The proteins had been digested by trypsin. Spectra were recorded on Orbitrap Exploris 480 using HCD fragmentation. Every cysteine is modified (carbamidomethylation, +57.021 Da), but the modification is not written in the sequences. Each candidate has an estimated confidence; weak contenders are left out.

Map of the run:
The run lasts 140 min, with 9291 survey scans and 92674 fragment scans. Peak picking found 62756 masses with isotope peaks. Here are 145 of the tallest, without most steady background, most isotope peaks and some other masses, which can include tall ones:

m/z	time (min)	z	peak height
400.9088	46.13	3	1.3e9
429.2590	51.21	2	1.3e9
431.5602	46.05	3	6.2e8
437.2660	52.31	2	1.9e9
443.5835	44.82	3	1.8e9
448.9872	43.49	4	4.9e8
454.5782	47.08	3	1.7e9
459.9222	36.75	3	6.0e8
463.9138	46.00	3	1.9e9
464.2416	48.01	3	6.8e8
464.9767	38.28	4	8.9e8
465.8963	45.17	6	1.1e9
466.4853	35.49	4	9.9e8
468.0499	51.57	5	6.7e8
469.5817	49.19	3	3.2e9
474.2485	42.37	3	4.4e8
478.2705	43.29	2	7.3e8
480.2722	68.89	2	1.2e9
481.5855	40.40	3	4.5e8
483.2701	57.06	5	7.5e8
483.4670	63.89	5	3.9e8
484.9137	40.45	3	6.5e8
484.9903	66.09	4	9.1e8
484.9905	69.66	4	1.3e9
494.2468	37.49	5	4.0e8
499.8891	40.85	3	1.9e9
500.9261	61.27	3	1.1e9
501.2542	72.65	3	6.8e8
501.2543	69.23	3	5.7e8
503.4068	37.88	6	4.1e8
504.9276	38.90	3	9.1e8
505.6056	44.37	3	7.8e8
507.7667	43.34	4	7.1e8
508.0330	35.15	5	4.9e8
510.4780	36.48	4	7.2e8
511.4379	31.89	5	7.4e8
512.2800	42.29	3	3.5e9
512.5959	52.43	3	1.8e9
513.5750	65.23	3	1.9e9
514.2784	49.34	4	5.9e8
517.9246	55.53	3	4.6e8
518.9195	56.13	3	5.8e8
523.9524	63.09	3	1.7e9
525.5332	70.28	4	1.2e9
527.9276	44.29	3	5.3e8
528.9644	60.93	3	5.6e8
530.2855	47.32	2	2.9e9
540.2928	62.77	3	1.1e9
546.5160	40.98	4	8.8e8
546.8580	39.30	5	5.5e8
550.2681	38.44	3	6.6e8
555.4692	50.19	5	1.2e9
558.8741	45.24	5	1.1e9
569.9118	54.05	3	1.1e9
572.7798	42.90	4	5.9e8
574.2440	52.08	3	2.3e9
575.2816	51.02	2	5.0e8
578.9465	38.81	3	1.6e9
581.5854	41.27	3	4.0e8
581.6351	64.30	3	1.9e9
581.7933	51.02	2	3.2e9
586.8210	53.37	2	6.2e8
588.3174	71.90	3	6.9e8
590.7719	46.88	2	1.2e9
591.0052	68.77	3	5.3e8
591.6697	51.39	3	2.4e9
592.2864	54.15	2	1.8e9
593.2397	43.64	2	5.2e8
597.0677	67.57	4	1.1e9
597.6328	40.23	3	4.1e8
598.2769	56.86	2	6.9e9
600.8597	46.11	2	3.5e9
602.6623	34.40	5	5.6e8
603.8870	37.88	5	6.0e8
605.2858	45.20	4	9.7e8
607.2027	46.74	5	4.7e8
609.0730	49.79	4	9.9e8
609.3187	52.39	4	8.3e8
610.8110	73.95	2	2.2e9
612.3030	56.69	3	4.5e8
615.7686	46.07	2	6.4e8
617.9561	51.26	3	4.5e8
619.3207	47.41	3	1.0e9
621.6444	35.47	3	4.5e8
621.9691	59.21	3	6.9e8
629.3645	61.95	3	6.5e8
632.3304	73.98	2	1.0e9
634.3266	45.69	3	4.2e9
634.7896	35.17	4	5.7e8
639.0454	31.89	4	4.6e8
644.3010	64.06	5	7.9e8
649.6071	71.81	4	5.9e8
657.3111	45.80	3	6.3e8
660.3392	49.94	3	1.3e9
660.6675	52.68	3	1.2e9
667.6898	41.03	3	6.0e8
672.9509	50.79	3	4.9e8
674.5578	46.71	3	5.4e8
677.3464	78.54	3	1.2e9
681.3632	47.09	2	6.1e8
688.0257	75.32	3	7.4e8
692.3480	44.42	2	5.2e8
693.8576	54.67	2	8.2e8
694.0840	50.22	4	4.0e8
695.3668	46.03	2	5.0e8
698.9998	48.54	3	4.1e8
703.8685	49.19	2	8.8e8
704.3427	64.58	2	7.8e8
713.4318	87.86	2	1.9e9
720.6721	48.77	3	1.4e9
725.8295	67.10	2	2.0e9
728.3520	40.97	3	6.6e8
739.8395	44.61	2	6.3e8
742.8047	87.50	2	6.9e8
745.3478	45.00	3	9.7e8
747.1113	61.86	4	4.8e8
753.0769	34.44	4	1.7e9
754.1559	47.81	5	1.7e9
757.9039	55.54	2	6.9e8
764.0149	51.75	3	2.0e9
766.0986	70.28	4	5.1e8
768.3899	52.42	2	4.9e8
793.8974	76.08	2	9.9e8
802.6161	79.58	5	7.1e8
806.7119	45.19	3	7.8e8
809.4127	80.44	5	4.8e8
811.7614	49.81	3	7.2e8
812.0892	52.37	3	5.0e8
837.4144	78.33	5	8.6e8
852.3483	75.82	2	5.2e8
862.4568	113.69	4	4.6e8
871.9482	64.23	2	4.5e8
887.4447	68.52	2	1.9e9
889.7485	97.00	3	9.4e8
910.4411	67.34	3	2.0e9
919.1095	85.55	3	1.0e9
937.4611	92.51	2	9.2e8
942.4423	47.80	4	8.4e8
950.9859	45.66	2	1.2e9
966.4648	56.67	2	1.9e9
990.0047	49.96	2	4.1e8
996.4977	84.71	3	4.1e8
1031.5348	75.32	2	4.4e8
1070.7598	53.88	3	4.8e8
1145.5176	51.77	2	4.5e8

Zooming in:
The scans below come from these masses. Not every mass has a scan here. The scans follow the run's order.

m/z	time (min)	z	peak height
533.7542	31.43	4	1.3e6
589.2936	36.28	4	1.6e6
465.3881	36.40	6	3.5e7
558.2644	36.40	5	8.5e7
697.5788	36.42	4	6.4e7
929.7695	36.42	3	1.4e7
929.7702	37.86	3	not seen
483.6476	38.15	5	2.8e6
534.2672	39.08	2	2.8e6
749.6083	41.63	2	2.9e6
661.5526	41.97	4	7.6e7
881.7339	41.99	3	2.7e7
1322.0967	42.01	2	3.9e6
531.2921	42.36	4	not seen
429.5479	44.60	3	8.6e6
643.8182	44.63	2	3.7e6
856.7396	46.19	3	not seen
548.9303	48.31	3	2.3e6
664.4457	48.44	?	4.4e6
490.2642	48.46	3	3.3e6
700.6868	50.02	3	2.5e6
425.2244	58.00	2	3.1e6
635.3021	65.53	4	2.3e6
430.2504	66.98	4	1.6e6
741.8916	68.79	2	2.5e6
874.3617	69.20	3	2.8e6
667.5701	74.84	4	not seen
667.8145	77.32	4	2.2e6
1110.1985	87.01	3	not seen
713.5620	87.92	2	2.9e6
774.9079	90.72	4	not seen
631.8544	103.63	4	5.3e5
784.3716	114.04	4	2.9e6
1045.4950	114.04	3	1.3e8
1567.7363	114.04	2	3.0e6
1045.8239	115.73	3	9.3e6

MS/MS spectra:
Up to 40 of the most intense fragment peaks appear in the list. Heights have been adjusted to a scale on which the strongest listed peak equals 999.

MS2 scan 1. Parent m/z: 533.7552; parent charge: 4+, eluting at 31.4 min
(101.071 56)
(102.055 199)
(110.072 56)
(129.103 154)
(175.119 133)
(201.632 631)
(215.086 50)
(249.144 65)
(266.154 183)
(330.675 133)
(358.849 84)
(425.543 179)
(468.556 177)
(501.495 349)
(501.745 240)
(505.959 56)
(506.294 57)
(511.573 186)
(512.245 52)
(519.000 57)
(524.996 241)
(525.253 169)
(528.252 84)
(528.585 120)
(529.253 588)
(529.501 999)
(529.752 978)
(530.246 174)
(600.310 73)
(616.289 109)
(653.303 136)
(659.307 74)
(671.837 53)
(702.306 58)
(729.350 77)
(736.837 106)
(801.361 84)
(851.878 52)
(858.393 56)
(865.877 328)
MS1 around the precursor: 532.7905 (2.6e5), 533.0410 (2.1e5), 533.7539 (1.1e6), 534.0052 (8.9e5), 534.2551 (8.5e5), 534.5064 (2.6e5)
Best match: none found

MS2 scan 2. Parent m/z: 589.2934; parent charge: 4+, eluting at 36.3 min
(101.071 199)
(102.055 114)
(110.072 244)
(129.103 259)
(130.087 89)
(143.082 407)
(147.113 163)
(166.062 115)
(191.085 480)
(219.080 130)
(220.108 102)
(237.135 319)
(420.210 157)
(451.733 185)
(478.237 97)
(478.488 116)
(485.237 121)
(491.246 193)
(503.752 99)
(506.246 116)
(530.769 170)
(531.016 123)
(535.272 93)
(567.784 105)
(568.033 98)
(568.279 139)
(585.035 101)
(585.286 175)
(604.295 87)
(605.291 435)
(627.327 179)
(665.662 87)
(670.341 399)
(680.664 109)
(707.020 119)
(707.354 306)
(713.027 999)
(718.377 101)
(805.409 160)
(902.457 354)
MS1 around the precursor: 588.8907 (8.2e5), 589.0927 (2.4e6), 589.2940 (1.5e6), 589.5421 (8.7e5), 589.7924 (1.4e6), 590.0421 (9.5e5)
Best match: VHTTTHETVVTTHNHNQTPSI
Probability correct: 25%
Alternative assignments: n/a
Annotation: imm. Q = 101.071 | imm. E = 102.055 | imm. H = 110.072 | b2 = 237.135 | b9^2 = 503.752 | prec-NH3^4 = 585.035 | prec-NH3^4 iso1 = 585.286

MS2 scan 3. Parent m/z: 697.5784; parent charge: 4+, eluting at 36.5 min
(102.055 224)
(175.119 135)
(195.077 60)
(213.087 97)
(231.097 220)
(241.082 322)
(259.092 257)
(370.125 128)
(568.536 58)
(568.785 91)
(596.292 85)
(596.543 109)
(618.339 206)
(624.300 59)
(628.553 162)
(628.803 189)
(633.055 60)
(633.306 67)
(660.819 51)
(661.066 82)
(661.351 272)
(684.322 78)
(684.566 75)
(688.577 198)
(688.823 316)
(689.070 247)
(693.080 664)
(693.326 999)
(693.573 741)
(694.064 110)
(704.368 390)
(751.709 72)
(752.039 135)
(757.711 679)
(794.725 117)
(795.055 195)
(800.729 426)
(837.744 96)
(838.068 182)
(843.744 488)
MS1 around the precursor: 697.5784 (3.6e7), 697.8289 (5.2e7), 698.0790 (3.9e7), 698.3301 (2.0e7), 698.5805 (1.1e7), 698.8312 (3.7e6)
Best match: EEEECEEGQIPRPRPQHPERER
Probability correct: 90%
Alternative assignments: n/a
Annotation: a1 = 102.055 | y1 = 175.119 | a2 = 231.097 | b2-H2O = 241.082 | b2 = 259.092 | b3-H2O = 370.125 | y15^3 = 618.339 | y20^4 = 633.055 | y20^4 iso1 = 633.306 | y16^3 = 661.351 | prec-H2O^4 = 693.080 | prec-NH3^4 = 693.326 | prec-NH3^4 iso1 = 693.573 | y17^3 = 704.368 | y18^3 = 757.711 | y19^3 = 800.729 | y20^3 = 843.744

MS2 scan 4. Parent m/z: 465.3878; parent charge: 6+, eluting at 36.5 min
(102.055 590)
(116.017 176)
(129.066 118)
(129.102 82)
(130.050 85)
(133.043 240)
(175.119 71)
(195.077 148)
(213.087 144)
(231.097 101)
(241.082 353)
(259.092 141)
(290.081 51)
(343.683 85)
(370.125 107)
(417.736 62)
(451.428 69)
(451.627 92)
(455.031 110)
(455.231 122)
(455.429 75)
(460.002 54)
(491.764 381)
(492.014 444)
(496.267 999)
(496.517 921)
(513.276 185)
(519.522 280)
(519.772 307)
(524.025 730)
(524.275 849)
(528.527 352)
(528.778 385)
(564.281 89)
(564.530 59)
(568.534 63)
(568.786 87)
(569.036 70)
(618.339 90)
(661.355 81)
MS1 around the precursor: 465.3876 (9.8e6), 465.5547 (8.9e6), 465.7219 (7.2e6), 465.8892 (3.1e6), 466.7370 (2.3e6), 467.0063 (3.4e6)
The same neutral mass as scan 3, in a different charge state and at about the same time. Recurring here: scan 3's b2, y1, y15^3 and y16^3.
Best match: EEEECEEGQIPRPRPQHPERER
Probability correct: 60%
Alternative assignments: n/a
Annotation: a1 = 102.055 | imm. C(cam) = 133.043 | y1 = 175.119 | a2 = 231.097 | b2-H2O = 241.082 | b2 = 259.092 | y5^2 = 343.683 | b3-H2O = 370.125 | y15^3 = 618.339 | y16^3 = 661.355

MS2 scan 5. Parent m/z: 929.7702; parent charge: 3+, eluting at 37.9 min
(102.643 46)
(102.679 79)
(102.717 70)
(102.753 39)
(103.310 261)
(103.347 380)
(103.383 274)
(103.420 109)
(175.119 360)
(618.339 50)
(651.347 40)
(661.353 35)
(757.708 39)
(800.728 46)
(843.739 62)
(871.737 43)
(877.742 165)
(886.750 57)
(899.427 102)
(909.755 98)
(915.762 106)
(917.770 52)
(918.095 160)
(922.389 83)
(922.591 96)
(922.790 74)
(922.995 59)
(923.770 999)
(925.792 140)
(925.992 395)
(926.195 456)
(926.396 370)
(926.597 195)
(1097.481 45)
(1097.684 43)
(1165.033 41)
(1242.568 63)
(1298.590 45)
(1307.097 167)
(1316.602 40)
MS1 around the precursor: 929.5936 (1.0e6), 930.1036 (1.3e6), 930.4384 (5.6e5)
Best match: EEEECEEGQIPRPRPQHPERER
Probability correct: 50%
Alternative assignments: n/a
Annotation: y1 = 175.119 | y10^2 = 651.347 | y19^3 = 800.728 | y20^3 = 843.739 | y21^3 = 886.750 | prec-H2O^3 = 923.770 | b20^2 = 1242.568 | b21-NH3^2 = 1298.590 | b21^2 = 1307.097

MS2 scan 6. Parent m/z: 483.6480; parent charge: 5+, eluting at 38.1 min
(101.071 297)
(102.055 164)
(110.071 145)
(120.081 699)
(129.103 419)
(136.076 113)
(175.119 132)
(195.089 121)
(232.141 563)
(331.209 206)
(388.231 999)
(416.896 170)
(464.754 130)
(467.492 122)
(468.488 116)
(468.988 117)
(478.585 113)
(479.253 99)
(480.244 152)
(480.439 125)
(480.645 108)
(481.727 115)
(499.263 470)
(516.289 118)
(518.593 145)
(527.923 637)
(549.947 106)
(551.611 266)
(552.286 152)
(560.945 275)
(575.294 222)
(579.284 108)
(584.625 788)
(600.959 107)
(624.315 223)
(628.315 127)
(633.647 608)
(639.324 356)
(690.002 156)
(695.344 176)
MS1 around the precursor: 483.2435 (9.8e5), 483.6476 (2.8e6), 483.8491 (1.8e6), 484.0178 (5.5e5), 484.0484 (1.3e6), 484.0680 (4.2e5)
Best match: RNENYREPEKQHVAFQGVGR
Probability correct: 90%
Alternative assignments: n/a
Annotation: imm. Q = 101.071 | imm. E = 102.055 | imm. H = 110.071 | imm. F = 120.081 | imm. Y = 136.076 | y1 = 175.119 | y2 = 232.141 | y3 = 331.209 | y4 = 388.231 | prec-NH3^5 = 480.244 | b7^2 = 481.727 | y5-NH3 = 499.263 | y5 = 516.289 | b12^3 = 527.923 | b13^3 = 560.945 | b14^3 = 584.625 | b15^3 = 633.647 | b17^3 = 695.344

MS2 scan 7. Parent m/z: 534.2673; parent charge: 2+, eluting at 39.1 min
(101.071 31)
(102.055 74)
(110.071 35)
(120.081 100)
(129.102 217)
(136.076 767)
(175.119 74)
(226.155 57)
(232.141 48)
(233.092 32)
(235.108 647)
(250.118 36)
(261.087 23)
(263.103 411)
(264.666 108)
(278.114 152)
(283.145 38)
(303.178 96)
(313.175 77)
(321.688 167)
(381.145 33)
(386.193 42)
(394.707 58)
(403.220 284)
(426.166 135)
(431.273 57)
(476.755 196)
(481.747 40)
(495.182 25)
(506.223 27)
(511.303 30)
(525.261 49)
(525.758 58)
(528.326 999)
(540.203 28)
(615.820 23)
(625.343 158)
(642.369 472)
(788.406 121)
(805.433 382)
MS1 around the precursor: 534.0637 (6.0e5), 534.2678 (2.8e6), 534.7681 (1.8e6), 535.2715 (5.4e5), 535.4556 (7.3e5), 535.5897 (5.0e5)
Best match: DFYNPKAGR
Probability correct: 99%
Alternative assignments: n/a
Annotation: imm. F = 120.081 | imm. Y = 136.076 | y1 = 175.119 | internal PK = 226.155 | y2 = 232.141 | a2 = 235.108 | internal YN-CO = 250.118 | b2 = 263.103 | y5^2 = 264.666 | internal YN = 278.114 | y3 = 303.178 | y6-NH3^2 = 313.175 | y6^2 = 321.688 | y7-NH3^2 = 394.707 | y7^2 = 403.220 | b3 = 426.166 | y4 = 431.273 | y8^2 = 476.755 | y5-NH3 = 511.303 | prec-H2O^2 = 525.261 | prec-NH3^2 = 525.758 | y5 = 528.326 | y6-NH3 = 625.343 | y6 = 642.369 | y7-NH3 = 788.406 | y7 = 805.433

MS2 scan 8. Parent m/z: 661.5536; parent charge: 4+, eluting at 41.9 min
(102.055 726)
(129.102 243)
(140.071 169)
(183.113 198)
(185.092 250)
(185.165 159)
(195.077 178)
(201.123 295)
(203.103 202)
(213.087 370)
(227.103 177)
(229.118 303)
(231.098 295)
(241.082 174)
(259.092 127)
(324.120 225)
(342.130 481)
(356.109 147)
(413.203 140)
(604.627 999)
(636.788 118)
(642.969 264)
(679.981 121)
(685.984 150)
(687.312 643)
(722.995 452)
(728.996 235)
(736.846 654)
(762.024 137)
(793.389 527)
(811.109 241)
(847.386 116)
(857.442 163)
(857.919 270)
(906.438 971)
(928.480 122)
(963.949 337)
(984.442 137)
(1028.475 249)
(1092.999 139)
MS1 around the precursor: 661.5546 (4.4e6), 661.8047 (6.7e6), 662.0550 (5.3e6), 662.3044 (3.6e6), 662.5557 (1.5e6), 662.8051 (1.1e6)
Best match: ETEVEEDPELVTCKHQCQQQR
Probability correct: 99%
Alternative assignments: n/a
Annotation: a1 = 102.055 | internal VT-H2O = 183.113 | internal VT = 201.123 | a2 = 203.103 | b2-H2O = 213.087 | internal PE = 227.103 | internal EV = 229.118 | b2 = 231.098 | internal EE-H2O = 241.082 | internal EE = 259.092 | b3-H2O = 342.130 | y14^3 = 604.627 | y9^2 = 636.788 | y15^3 = 642.969 | y16^3 = 685.984 | y10^2 = 687.312 | y17^3 = 728.996 | y11^2 = 736.846 | y18^3 = 762.024 | y12^2 = 793.389 | y6 = 847.386 | y14^2 = 906.438 | y15^2 = 963.949 | y7 = 984.442 | y16^2 = 1028.475 | y17^2 = 1092.999

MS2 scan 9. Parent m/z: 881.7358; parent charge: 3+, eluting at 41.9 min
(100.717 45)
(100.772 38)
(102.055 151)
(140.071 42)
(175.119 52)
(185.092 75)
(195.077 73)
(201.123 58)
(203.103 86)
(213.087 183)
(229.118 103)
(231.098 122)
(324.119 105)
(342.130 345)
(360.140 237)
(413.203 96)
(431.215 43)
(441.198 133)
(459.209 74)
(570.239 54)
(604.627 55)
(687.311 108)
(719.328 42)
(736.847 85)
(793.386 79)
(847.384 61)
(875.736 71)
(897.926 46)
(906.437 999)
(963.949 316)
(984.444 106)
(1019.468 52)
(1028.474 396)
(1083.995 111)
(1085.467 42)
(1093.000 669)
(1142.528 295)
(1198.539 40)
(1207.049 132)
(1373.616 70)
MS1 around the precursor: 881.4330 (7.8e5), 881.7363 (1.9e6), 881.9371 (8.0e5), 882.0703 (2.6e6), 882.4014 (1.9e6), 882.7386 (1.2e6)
The same neutral mass as scan 8, in a different charge state and at about the same time. Shared peaks include that scan's y7, y10^2, y11^2, y12^2, y14^2, y15^2, y16^2 and y17^2.
Best match: ETEVEEDPELVTCKHQCQQQR
Probability correct: 99%
Alternative assignments: n/a
Annotation: a1 = 102.055 | y1 = 175.119 | internal VT = 201.123 | a2 = 203.103 | b2-H2O = 213.087 | internal EV = 229.118 | b2 = 231.098 | b3-H2O = 342.130 | b3 = 360.140 | a4 = 431.215 | b4-H2O = 441.198 | b4 = 459.209 | b5-H2O = 570.239 | y10^2 = 687.311 | y5 = 719.328 | y11^2 = 736.847 | y12^2 = 793.386 | y6 = 847.384 | prec-H2O^3 = 875.736 | y14-NH3^2 = 897.926 | y14^2 = 906.437 | y15^2 = 963.949 | y7 = 984.444 | y16-H2O^2 = 1019.468 | y16^2 = 1028.474 | y17-H2O^2 = 1083.995 | y17^2 = 1093.000 | y18^2 = 1142.528 | y19-NH3^2 = 1198.539 | y19^2 = 1207.049 | y10 = 1373.616

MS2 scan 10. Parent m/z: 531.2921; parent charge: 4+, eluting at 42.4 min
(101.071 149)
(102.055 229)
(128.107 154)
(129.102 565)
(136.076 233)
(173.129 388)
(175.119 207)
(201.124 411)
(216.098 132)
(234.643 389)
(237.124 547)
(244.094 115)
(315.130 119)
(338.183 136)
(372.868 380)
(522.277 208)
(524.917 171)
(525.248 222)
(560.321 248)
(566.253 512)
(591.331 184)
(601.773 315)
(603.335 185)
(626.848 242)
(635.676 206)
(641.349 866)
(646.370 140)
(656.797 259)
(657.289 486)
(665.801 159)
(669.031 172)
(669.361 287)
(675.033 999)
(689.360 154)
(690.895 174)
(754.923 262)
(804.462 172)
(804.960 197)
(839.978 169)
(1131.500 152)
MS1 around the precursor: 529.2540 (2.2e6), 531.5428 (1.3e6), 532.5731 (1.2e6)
Best match: VTNEAVQKAAAALKGSDHRR
Probability correct: 99%
Alternative assignments: n/a
Annotation: imm. Q = 101.071 | imm. E = 102.055 | a2 = 173.129 | y1 = 175.119 | b2 = 201.124 | internal TN = 216.098 | y3^2 = 234.643 | internal NE = 244.094 | internal NEA = 315.130 | y16^3 = 560.321 | y11^2 = 591.331 | y17^3 = 603.335 | y12^2 = 626.848 | y18^3 = 641.349 | y19^3 = 675.033 | y13^2 = 690.895 | y14^2 = 754.923 | y15^2 = 804.462 | y15^2 iso1 = 804.960 | y16^2 = 839.978

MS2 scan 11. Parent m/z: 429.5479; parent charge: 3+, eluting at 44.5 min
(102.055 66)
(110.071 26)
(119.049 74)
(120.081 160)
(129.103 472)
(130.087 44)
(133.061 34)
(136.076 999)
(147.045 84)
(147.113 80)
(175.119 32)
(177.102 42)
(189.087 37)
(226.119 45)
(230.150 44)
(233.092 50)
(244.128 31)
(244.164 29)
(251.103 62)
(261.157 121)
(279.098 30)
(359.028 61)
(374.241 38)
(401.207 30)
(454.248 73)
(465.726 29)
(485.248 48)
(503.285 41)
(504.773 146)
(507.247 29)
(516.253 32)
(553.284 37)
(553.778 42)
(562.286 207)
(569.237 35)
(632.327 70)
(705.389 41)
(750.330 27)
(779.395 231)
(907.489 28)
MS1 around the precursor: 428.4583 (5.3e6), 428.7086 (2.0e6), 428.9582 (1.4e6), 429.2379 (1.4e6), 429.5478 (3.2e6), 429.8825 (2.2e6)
Best match: YDTKFEEINK
Probability correct: 99%
Alternative assignments: n/a
Annotation: imm. E = 102.055 | imm. F = 120.081 | y1-H2O = 129.103 | y1-NH3 = 130.087 | imm. Y = 136.076 | y1 = 147.113 | internal TK = 230.150 | y2-NH3 = 244.128 | a2 = 251.103 | y2 = 261.157 | b2 = 279.098 | y3 = 374.241 | y7^2 = 454.248 | y4 = 503.285 | y8^2 = 504.773 | y9-H2O^2 = 553.284 | y9-NH3^2 = 553.778 | y9^2 = 562.286 | y5 = 632.327 | y6 = 779.395 | y7 = 907.489

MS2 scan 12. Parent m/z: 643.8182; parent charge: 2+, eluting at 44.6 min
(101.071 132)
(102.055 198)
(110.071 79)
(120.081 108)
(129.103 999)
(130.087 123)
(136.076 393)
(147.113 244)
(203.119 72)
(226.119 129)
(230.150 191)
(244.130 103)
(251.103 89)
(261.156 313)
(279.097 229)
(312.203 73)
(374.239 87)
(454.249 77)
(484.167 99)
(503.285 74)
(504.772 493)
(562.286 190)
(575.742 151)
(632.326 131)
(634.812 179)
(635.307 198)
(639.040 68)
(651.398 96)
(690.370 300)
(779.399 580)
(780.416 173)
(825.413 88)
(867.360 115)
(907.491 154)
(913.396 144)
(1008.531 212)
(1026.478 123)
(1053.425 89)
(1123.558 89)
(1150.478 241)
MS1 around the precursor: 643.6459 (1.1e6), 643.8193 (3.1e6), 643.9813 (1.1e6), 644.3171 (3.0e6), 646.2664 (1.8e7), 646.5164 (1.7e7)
The same neutral mass as scan 11, in a different charge state and at about the same time. Shared peaks include scan 11's y3, y4, y5, y6, y7, y7^2, y8^2 and y9^2.
Best match: YDTKFEEINK
Probability correct: 99%
Alternative assignments: n/a
Annotation: imm. E = 102.055 | imm. F = 120.081 | y1-H2O = 129.103 | y1-NH3 = 130.087 | imm. Y = 136.076 | y1 = 147.113 | internal TK = 230.150 | y2-NH3 = 244.130 | a2 = 251.103 | y2 = 261.156 | b2 = 279.097 | y3 = 374.239 | y7^2 = 454.249 | y4 = 503.285 | y8^2 = 504.772 | y9^2 = 562.286 | y5 = 632.326 | prec-H2O^2 = 634.812 | prec-NH3^2 = 635.307 | y6 = 779.399 | y7 = 907.491 | b7 = 913.396 | y8 = 1008.531 | b8 = 1026.478 | y9 = 1123.558

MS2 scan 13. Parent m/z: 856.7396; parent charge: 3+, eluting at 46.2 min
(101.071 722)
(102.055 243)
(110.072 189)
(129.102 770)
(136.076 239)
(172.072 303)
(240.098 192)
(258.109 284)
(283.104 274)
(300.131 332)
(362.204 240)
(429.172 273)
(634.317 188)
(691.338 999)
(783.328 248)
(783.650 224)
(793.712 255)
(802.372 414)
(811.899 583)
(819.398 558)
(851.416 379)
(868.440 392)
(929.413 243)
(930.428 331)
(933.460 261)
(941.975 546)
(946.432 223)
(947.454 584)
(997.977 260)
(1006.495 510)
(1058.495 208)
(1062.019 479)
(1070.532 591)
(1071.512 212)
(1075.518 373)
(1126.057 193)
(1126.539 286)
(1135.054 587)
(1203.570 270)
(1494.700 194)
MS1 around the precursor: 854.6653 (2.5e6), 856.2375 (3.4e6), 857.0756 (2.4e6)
Best match: GNQEQEFLKYQQQQQGGSQSQK
Probability correct: 99%
Alternative assignments: n/a
Annotation: imm. Q = 101.071 | imm. E = 102.055 | y1-H2O = 129.102 | imm. Y = 136.076 | b2 = 172.072 | internal QE-H2O = 240.098 | internal QE = 258.109 | b3-NH3 = 283.104 | b3 = 300.131 | y3 = 362.204 | b4 = 429.172 | y6 = 634.317 | y7 = 691.338 | y8-NH3 = 802.372 | y14^2 = 811.899 | y8 = 819.398 | y15^2 = 868.440 | y9-NH3 = 930.428 | y16-NH3^2 = 933.460 | y16^2 = 941.975 | b8 = 946.432 | y9 = 947.454 | y17-NH3^2 = 997.977 | y17^2 = 1006.495 | y10-NH3 = 1058.495 | y18-NH3^2 = 1062.019 | y18^2 = 1070.532 | y10 = 1075.518 | y19-NH3^2 = 1126.539 | y19^2 = 1135.054 | y11 = 1203.570 | y13 = 1494.700

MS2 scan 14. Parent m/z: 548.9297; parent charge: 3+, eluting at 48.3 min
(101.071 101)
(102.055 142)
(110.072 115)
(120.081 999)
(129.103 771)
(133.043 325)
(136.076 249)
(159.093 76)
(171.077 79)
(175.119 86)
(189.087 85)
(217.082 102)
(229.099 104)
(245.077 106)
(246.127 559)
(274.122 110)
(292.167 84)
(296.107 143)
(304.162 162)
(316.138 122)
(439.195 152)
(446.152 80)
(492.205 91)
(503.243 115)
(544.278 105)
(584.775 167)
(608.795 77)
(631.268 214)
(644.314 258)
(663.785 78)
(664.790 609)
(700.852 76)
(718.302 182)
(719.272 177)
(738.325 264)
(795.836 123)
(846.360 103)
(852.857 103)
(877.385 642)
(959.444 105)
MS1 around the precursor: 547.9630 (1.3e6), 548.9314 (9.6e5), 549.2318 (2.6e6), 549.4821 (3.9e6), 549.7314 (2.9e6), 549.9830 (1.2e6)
Best match: none found

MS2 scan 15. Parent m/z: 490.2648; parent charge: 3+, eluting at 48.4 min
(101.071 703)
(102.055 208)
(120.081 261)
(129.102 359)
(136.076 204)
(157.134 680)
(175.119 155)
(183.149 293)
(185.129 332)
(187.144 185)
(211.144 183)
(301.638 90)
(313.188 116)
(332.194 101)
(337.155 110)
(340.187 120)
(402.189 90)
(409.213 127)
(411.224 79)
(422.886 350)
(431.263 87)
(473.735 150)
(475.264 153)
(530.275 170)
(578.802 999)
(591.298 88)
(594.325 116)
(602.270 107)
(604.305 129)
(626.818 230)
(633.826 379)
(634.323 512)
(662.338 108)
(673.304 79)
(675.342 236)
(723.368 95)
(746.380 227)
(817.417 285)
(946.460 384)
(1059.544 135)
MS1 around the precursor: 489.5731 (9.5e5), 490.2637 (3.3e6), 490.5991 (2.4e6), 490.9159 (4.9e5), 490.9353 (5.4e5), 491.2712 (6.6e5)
Best match: ALQPLEAAAEGKDR
Probability correct: 99%
Alternative assignments: n/a
Annotation: imm. Q = 101.071 | imm. E = 102.055 | a2 = 157.134 | y1 = 175.119 | internal PL-CO = 183.149 | b2 = 185.129 | internal PL = 211.144 | b3 = 313.188 | internal PLE = 340.187 | y8^2 = 409.213 | internal PLEA = 411.224 | y9^2 = 473.735 | y4 = 475.264 | y10^2 = 530.275 | y11^2 = 578.802 | y5 = 604.305 | y12-H2O^2 = 633.826 | y12-NH3^2 = 634.323 | y6 = 675.342 | y7 = 746.380 | y8 = 817.417 | y9 = 946.460 | y10 = 1059.544

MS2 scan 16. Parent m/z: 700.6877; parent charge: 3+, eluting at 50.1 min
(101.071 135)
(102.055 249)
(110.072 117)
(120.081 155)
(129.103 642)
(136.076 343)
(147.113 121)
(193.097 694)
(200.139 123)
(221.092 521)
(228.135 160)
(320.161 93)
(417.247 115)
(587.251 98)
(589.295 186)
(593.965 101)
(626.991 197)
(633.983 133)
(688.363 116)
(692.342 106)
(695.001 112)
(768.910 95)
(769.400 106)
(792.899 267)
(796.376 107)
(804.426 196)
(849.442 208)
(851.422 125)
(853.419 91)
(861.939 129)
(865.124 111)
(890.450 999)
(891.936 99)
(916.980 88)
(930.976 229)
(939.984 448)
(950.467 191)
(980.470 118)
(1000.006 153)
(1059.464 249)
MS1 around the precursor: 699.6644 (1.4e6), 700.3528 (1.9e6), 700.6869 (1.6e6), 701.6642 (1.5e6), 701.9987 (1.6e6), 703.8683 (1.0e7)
Best match: GYVGDAAQKTKEYVGDAAQK picked at isotope +1
Probability correct: 98%
Alternative assignments: n/a
Annotation: imm. Q = 101.071 | imm. E = 102.055 | y1-H2O = 129.103 | imm. Y = 136.076 | y1 = 147.113 | a2 = 193.097 | b2 = 221.092 | b3 = 320.161 | y4 = 417.247 | y6 = 589.295 | y17^3 = 593.965 | y18^3 = 626.991 | y7 = 688.363 | y14^2 = 768.910 | y15^2 = 804.426 | y8 = 851.422 | y16-NH3^2 = 853.419 | y16^2 = 861.939 | y18-H2O^2 = 930.976 | y18^2 = 939.984 | y9 = 980.470

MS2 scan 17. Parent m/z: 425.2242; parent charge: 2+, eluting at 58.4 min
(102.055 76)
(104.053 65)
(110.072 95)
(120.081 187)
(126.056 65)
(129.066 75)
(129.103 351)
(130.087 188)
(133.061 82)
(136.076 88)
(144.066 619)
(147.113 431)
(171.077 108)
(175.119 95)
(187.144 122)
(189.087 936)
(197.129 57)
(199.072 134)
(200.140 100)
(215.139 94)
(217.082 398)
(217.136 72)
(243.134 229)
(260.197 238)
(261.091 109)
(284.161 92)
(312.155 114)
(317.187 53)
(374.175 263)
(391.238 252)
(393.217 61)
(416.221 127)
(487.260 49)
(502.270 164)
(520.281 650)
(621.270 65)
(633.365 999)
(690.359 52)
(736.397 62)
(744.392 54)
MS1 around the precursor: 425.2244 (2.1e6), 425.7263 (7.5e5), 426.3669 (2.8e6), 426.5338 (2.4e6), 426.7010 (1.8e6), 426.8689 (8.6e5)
Best match: DTLEMIK
Probability correct: 90%
Alternative assignments: n/a
Annotation: imm. E = 102.055 | imm. M = 104.053 | y1-H2O = 129.103 | y1-NH3 = 130.087 | y1 = 147.113 | internal TL-CO = 187.144 | a2 = 189.087 | internal TL-H2O = 197.129 | b2-H2O = 199.072 | internal TL = 215.139 | b2 = 217.082 | internal LE = 243.134 | y2 = 260.197 | internal EM = 261.091 | b3-H2O = 312.155 | y5^2 = 317.187 | internal LEM = 374.175 | y3 = 391.238 | prec-H2O^2 = 416.221 | internal LEMI = 487.260 | y4-H2O = 502.270 | y4 = 520.281 | y5 = 633.365

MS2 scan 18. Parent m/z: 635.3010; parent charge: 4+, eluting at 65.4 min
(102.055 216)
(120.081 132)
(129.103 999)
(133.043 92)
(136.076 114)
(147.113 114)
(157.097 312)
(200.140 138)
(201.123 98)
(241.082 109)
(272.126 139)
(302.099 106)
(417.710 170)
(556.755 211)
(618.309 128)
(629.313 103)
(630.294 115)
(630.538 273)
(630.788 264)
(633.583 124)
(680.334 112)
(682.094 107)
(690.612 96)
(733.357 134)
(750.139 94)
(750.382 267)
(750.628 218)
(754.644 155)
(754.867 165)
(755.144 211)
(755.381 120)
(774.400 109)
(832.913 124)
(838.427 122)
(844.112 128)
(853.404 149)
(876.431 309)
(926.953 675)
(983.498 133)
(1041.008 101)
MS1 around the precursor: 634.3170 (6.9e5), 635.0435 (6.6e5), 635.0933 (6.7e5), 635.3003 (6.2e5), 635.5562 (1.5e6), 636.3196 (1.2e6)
Best match: VGDADDITSSLAHAHVDWRETDK
Probability correct: 90%
Alternative assignments: n/a
Annotation: imm. E = 102.055 | a2 = 129.103 | y1 = 147.113 | b2 = 157.097 | internal SL = 201.123 | b3 = 272.126 | internal DAD = 302.099 | y6^2 = 417.710 | y16^3 = 618.309 | y14^2 = 832.913 | y15^2 = 876.431 | y16^2 = 926.953 | y17^2 = 983.498 | y18^2 = 1041.008

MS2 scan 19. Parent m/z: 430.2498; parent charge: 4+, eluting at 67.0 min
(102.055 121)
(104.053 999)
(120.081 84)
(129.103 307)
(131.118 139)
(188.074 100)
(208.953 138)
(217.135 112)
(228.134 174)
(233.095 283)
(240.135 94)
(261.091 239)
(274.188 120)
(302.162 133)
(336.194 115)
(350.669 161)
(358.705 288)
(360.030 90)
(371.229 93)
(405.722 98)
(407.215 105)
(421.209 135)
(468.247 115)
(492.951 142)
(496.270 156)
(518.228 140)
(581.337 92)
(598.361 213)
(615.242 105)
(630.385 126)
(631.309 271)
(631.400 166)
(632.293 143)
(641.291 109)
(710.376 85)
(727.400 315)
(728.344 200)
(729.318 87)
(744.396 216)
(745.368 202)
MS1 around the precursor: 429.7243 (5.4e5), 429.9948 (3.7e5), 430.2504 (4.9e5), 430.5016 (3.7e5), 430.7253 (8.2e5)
Best match: IQPFKLPTLGPHDVR
Probability correct: 60%
Alternative assignments: n/a
Annotation: imm. F = 120.081 | y2 = 274.188 | y13^3 = 492.951 | y9^2 = 496.270

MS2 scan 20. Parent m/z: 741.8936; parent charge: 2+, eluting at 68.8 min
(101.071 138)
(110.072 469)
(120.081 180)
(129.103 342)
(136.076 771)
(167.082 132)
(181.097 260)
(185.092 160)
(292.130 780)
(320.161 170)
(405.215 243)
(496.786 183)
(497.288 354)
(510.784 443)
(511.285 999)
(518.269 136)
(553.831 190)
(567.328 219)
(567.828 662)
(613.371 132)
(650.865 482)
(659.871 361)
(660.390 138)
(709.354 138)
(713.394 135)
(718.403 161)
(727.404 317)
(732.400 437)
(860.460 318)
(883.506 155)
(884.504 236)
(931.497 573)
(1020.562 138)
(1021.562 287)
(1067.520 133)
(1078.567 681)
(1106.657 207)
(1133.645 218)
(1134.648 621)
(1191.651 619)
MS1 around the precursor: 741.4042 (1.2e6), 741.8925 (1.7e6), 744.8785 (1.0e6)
Best match: YQLFAQTLQQSR
Probability correct: 99%
Alternative assignments: n/a
Annotation: imm. Q = 101.071 | imm. F = 120.081 | imm. Y = 136.076 | b2 = 292.130 | b3 = 405.215 | y4 = 518.269 | y6 = 732.400 | y7 = 860.460 | y8 = 931.497 | y9 = 1078.567 | y10 = 1191.651

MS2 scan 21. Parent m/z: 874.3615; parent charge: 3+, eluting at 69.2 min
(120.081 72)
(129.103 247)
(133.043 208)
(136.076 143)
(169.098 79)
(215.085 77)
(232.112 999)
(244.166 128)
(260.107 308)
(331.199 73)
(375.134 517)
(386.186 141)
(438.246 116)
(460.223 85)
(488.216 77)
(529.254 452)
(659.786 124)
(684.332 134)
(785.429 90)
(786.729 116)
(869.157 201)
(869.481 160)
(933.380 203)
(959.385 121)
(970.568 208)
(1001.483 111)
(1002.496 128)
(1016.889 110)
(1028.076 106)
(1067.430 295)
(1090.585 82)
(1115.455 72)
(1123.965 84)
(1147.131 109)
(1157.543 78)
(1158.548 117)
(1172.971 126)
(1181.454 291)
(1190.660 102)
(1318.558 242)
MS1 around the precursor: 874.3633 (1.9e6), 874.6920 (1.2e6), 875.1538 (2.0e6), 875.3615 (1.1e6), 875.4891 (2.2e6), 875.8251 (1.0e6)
Best match: CVDITDFCYEPCKPSEDDKEN
Probability correct: 90%
Alternative assignments: n/a
Annotation: imm. F = 120.081 | a1 = 133.043 | imm. Y = 136.076 | a2 = 232.112 | b2 = 260.107 | b3 = 375.134 | internal PCK = 386.186 | a4 = 460.223 | b4 = 488.216 | y11^2 = 659.786 | y8 = 933.380 | y15^2 = 959.385 | y17^2 = 1067.430 | y18-NH3^2 = 1115.455 | y18^2 = 1123.965 | y19-NH3^2 = 1172.971 | y11 = 1318.558

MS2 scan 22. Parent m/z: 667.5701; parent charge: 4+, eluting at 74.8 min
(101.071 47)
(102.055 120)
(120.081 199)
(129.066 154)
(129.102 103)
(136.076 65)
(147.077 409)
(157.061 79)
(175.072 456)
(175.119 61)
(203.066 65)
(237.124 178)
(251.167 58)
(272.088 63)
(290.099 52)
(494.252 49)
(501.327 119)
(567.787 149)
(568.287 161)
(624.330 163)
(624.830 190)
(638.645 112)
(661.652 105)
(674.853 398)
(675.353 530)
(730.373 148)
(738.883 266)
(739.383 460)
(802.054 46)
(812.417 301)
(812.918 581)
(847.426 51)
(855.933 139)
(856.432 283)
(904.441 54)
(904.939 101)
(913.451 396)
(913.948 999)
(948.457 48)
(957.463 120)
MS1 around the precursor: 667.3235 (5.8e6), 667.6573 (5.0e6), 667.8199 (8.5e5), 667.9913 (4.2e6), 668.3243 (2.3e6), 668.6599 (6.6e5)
Best match: TYNIFDHDPDFKNPNGWSTAVTK
Probability correct: 60%
Alternative assignments: n/a
Annotation: imm. F = 120.081 | y1-H2O = 129.102 | imm. Y = 136.076 | a2 = 237.124 | y17^3 = 638.645 | y17-H2O^2 = 948.457 | y17^2 = 957.463

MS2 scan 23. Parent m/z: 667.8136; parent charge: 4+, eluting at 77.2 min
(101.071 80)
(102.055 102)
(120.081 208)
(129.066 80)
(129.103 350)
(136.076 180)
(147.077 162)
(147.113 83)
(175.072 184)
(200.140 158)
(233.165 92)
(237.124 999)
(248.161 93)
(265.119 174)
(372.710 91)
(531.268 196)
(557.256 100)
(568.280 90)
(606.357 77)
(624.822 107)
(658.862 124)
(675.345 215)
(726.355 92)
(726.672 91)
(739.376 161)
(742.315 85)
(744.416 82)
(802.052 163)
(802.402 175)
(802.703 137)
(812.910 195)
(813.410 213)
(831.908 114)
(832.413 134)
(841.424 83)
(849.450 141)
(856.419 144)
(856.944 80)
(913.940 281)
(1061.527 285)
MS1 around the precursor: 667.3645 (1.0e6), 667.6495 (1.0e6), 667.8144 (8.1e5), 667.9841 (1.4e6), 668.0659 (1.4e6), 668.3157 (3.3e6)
Best match: TYNIFDHDPDFKNPN[Deamidated]GWSTAVTK
Probability correct: 90%
Alternative assignments: n/a
Annotation: imm. F = 120.081 | y1-H2O = 129.103 | imm. Y = 136.076 | y1 = 147.113 | a2 = 237.124 | y2 = 248.161 | b2 = 265.119 | y10^2 = 531.268 | y21^3 = 802.052 | y15^2 = 831.908 | y15^2 iso1 = 832.413 | y8 = 849.450 | y10 = 1061.527

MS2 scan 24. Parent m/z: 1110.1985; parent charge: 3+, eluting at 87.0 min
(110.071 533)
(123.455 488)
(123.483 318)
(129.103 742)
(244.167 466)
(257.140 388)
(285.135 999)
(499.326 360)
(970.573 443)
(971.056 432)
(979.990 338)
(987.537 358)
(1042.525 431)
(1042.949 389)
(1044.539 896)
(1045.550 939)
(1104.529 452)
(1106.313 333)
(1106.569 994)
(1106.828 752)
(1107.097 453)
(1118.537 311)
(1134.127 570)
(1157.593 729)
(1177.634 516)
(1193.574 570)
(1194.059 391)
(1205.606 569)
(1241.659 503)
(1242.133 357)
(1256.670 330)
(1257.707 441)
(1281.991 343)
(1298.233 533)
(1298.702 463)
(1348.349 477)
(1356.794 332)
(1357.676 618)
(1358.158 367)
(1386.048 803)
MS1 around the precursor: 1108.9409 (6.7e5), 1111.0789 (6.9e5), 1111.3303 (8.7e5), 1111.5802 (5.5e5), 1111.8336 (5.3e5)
Best match: SNN[Deamidated]GLQNTLATDGANKFDFTVQNDGEDVTLK picked at isotope +1
Probability correct: 15%
Alternative assignments: SNNGLQNTLATDGAN[Deamidated]KFDFTVQNDGEDVTLK picked at isotope +1 10%; SNNGLQNTLATDGANKFDFTVQNDGEDVTLK picked at isotope +2 10%
Annotation under the best match: y1-H2O = 129.103 | y10 = 1118.537

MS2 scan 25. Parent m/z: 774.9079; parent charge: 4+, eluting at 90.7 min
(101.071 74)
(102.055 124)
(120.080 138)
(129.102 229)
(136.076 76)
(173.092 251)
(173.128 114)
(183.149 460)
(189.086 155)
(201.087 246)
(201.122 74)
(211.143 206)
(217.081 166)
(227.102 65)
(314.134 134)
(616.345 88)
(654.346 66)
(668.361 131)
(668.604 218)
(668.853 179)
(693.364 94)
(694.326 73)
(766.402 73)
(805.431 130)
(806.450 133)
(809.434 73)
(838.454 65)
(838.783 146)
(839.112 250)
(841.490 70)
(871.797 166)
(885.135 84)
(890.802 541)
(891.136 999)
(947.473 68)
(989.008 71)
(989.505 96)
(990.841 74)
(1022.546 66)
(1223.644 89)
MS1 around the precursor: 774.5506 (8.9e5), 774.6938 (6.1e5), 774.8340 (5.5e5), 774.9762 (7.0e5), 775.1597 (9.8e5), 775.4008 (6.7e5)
Best match: SEPIPEANDEPVKVVVGNSLEDIVFKSGK
Probability correct: 60%
Alternative assignments: n/a
Annotation: imm. E = 102.055 | imm. F = 120.080 | y1-H2O = 129.102 | a2 = 189.086 | b2 = 217.081 | b3 = 314.134 | y12^2 = 668.853 | y25^3 = 890.802 | y25^3 iso1 = 891.136 | y9 = 1022.546

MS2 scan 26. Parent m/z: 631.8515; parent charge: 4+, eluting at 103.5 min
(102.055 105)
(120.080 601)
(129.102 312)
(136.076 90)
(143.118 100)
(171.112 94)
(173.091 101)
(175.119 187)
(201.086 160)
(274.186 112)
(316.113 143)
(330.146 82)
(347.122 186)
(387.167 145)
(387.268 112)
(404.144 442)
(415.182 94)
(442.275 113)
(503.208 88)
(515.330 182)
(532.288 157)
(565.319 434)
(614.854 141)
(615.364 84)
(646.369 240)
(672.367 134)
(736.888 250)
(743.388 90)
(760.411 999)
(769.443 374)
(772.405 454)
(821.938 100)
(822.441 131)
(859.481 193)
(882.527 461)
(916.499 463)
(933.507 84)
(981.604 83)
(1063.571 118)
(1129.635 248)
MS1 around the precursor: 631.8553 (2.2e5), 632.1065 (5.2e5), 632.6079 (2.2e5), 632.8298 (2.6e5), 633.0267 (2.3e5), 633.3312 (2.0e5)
Best match: KLLDELGIVAEDVPVDKFTPLGR
Probability correct: 90%
Alternative assignments: n/a
Annotation: imm. E = 102.055 | imm. F = 120.080 | internal LG-CO = 143.118 | internal LG = 171.112 | y1 = 175.119 | internal AED = 316.113 | internal DELG = 415.182 | y4 = 442.275 | y10^2 = 565.319 | y11^2 = 614.854 | y12^2 = 672.367 | y13^2 = 736.888 | b7 = 769.443 | y14^2 = 772.405 | y15^2 = 821.938 | y15^2 iso1 = 822.441 | b8 = 882.527 | y8 = 933.507 | b9 = 981.604 | y10 = 1129.635
Probably co-isolated: EAFGVNMQIVR, 2+, precursor 632.33. Ions: b2 = 201.086 | y2 = 274.186 | y3 = 387.268 | y4 = 515.330 | y5 = 646.369 | y6 = 760.411 | y7 = 859.481 | y8 = 916.499 | y9 = 1063.571

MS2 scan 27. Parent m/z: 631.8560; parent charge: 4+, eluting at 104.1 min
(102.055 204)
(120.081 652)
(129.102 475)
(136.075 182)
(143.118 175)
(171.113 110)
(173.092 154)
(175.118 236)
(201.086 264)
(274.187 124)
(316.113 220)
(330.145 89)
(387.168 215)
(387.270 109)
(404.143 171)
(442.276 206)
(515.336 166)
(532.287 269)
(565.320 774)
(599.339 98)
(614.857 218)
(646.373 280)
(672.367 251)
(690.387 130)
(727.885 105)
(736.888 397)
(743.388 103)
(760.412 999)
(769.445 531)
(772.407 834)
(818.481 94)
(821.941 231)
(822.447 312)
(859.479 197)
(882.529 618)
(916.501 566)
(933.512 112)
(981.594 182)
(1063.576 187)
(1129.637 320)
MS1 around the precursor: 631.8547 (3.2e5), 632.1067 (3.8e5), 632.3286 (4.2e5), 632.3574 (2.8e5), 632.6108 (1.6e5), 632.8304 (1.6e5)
Same precursor as scan 26. Shared peaks include that scan's y8, y10, y10^2, y11^2, y12^2, y13^2, y14^2 and y15^2.
Best match: KLLDELGIVAEDVPVDKFTPLGR
Probability correct: 99%
Alternative assignments: n/a
Annotation: imm. E = 102.055 | imm. F = 120.081 | internal LG-CO = 143.118 | internal LG = 171.113 | y1 = 175.118 | internal AED = 316.113 | y4 = 442.276 | y10^2 = 565.320 | b5 = 599.339 | y11^2 = 614.857 | y12^2 = 672.367 | y6 = 690.387 | y13-H2O^2 = 727.885 | y13^2 = 736.888 | b7 = 769.445 | y14^2 = 772.407 | y7 = 818.481 | y15^2 = 821.941 | y15^2 iso1 = 822.447 | b8 = 882.529 | y8 = 933.512 | b9 = 981.594 | y10 = 1129.637
Probably co-isolated: EAFGVNMQIVR, 2+, precursor 632.33. Ions: b2 = 201.086 | y2 = 274.187 | y3 = 387.270 | y5 = 646.373 | y6 = 760.412 | y7 = 859.479 | y8 = 916.501 | y9 = 1063.576

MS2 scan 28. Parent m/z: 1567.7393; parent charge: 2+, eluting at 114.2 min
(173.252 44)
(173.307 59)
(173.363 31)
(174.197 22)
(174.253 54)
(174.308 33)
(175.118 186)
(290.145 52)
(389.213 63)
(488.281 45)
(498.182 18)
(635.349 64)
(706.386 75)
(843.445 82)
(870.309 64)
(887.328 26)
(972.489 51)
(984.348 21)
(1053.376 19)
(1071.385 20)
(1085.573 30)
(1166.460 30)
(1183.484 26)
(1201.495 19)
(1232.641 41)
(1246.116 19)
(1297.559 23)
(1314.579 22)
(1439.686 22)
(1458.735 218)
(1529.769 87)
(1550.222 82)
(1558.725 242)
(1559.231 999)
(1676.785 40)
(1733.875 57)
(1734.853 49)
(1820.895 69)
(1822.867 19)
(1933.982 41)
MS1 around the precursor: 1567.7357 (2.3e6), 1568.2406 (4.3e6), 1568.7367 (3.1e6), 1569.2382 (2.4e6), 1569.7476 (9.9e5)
Best match: QQEEENEGGSILSGFAPEFLEHAFVVDR
Probability correct: 99%
Alternative assignments: n/a
Annotation: y1 = 175.118 | y2 = 290.145 | y3 = 389.213 | y4 = 488.281 | b4-NH3 = 498.182 | y5 = 635.349 | y6 = 706.386 | y7 = 843.445 | b7-NH3 = 870.309 | b7 = 887.328 | y8 = 972.489 | b9-NH3 = 984.348 | b10-NH3 = 1071.385 | y9 = 1085.573 | b11-H2O = 1183.484 | b11 = 1201.495 | y10 = 1232.641 | y23^2 = 1246.116 | b12-NH3 = 1297.559 | b12 = 1314.579 | y26^2 = 1439.686 | y12 = 1458.735 | y13 = 1529.769 | prec-H2O^2 = 1558.725 | prec-NH3^2 = 1559.231 | y15 = 1733.875 | y16 = 1820.895 | y17 = 1933.982

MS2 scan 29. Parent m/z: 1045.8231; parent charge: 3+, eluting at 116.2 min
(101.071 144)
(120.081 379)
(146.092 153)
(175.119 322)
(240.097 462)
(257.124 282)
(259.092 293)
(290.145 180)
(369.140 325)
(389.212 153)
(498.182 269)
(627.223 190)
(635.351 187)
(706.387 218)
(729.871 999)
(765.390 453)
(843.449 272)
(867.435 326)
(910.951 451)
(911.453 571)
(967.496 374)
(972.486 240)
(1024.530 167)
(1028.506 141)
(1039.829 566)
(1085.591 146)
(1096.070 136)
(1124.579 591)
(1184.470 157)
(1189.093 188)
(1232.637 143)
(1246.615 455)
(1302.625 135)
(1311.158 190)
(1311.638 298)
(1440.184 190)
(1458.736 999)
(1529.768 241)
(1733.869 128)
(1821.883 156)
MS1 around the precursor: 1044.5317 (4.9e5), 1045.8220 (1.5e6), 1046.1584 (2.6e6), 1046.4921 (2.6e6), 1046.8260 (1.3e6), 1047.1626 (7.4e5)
Compared with scan 28, the neutral mass is about 0.98 Da heavier. Shared peaks include that scan's y5, y6, y7, y8, y10, y12, y13 and y15. Shifted by that mass, divided by the ion's charge: scan 28's y23^2 to 1246.615, y26^2 to 1440.184.
Best match: QQEEEN[Deamidated]EGGSILSGFAPEFLEHAFVVDR
Probability correct: 90%
Alternative assignments: Q[Deamidated]QEEENEGGSILSGFAPEFLEHAFVVDR 5%
Annotation under the best match: a1 = 101.071 | imm. F = 120.081 | y1 = 175.119 | b2-NH3 = 240.097 | b2 = 257.124 | internal EE = 259.092 | y2 = 290.145 | b3-NH3 = 369.140 | y3 = 389.212 | b4-NH3 = 498.182 | b5-NH3 = 627.223 | y5 = 635.351 | y6 = 706.387 | y12^2 = 729.871 | y13^2 = 765.390 | y7 = 843.449 | y15^2 = 867.435 | y16^2 = 910.951 | y16^2 iso1 = 911.453 | y17^2 = 967.496 | y8 = 972.486 | prec-H2O^3 = 1039.829 | y20^2 = 1096.070 | y21^2 = 1124.579 | b11-H2O = 1184.470 | y22^2 = 1189.093 | y10 = 1232.637 | y23^2 = 1246.615 | y24-NH3^2 = 1302.625 | y26^2 = 1440.184 | y12 = 1458.736 | y13 = 1529.768 | y15 = 1733.869

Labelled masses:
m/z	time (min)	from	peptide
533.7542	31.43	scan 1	unknown
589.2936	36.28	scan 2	VHTTTHETVVTTHNHNQTPSI (only a guess)
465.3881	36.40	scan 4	EEEECEEGQIPRPRPQHPERER (uncertain)
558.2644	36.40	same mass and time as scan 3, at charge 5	EEEECEEGQIPRPRPQHPERER
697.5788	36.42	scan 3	EEEECEEGQIPRPRPQHPERER
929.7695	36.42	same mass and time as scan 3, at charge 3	EEEECEEGQIPRPRPQHPERER
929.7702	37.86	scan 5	EEEECEEGQIPRPRPQHPERER (only a guess)
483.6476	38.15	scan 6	RNENYREPEKQHVAFQGVGR
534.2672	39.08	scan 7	DFYNPKAGR
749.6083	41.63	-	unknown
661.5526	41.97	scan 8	ETEVEEDPELVTCKHQCQQQR
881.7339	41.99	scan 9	ETEVEEDPELVTCKHQCQQQR
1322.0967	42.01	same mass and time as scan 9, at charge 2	ETEVEEDPELVTCKHQCQQQR
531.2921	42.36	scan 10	VTNEAVQKAAAALKGSDHRR
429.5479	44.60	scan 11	YDTKFEEINK
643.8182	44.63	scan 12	YDTKFEEINK
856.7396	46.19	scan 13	GNQEQEFLKYQQQQQGGSQSQK
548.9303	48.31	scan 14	unknown
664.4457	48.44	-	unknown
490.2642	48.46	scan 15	ALQPLEAAAEGKDR
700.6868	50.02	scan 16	GYVGDAAQKTKEYVGDAAQK picked at isotope +1
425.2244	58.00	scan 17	DTLEMIK
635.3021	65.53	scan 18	VGDADDITSSLAHAHVDWRETDK
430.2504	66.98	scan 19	IQPFKLPTLGPHDVR (uncertain)
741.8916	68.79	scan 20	YQLFAQTLQQSR
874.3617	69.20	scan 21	CVDITDFCYEPCKPSEDDKEN
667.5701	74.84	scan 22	TYNIFDHDPDFKNPNGWSTAVTK (uncertain)
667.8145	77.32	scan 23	TYNIFDHDPDFKNPN[Deamidated]GWSTAVTK
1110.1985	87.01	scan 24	SNN[Deamidated]GLQNTLATDGANKFDFTVQNDGEDVTLK picked at isotope +1 (only a guess)
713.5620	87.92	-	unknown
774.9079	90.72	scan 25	SEPIPEANDEPVKVVVGNSLEDIVFKSGK (uncertain)
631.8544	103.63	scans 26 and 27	KLLDELGIVAEDVPVDKFTPLGR
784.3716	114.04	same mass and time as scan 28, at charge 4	QQEEENEGGSILSGFAPEFLEHAFVVDR
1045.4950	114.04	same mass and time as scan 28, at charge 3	QQEEENEGGSILSGFAPEFLEHAFVVDR
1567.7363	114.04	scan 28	QQEEENEGGSILSGFAPEFLEHAFVVDR
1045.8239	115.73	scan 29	QQEEEN[Deamidated]EGGSILSGFAPEFLEHAFVVDR (site uncertain)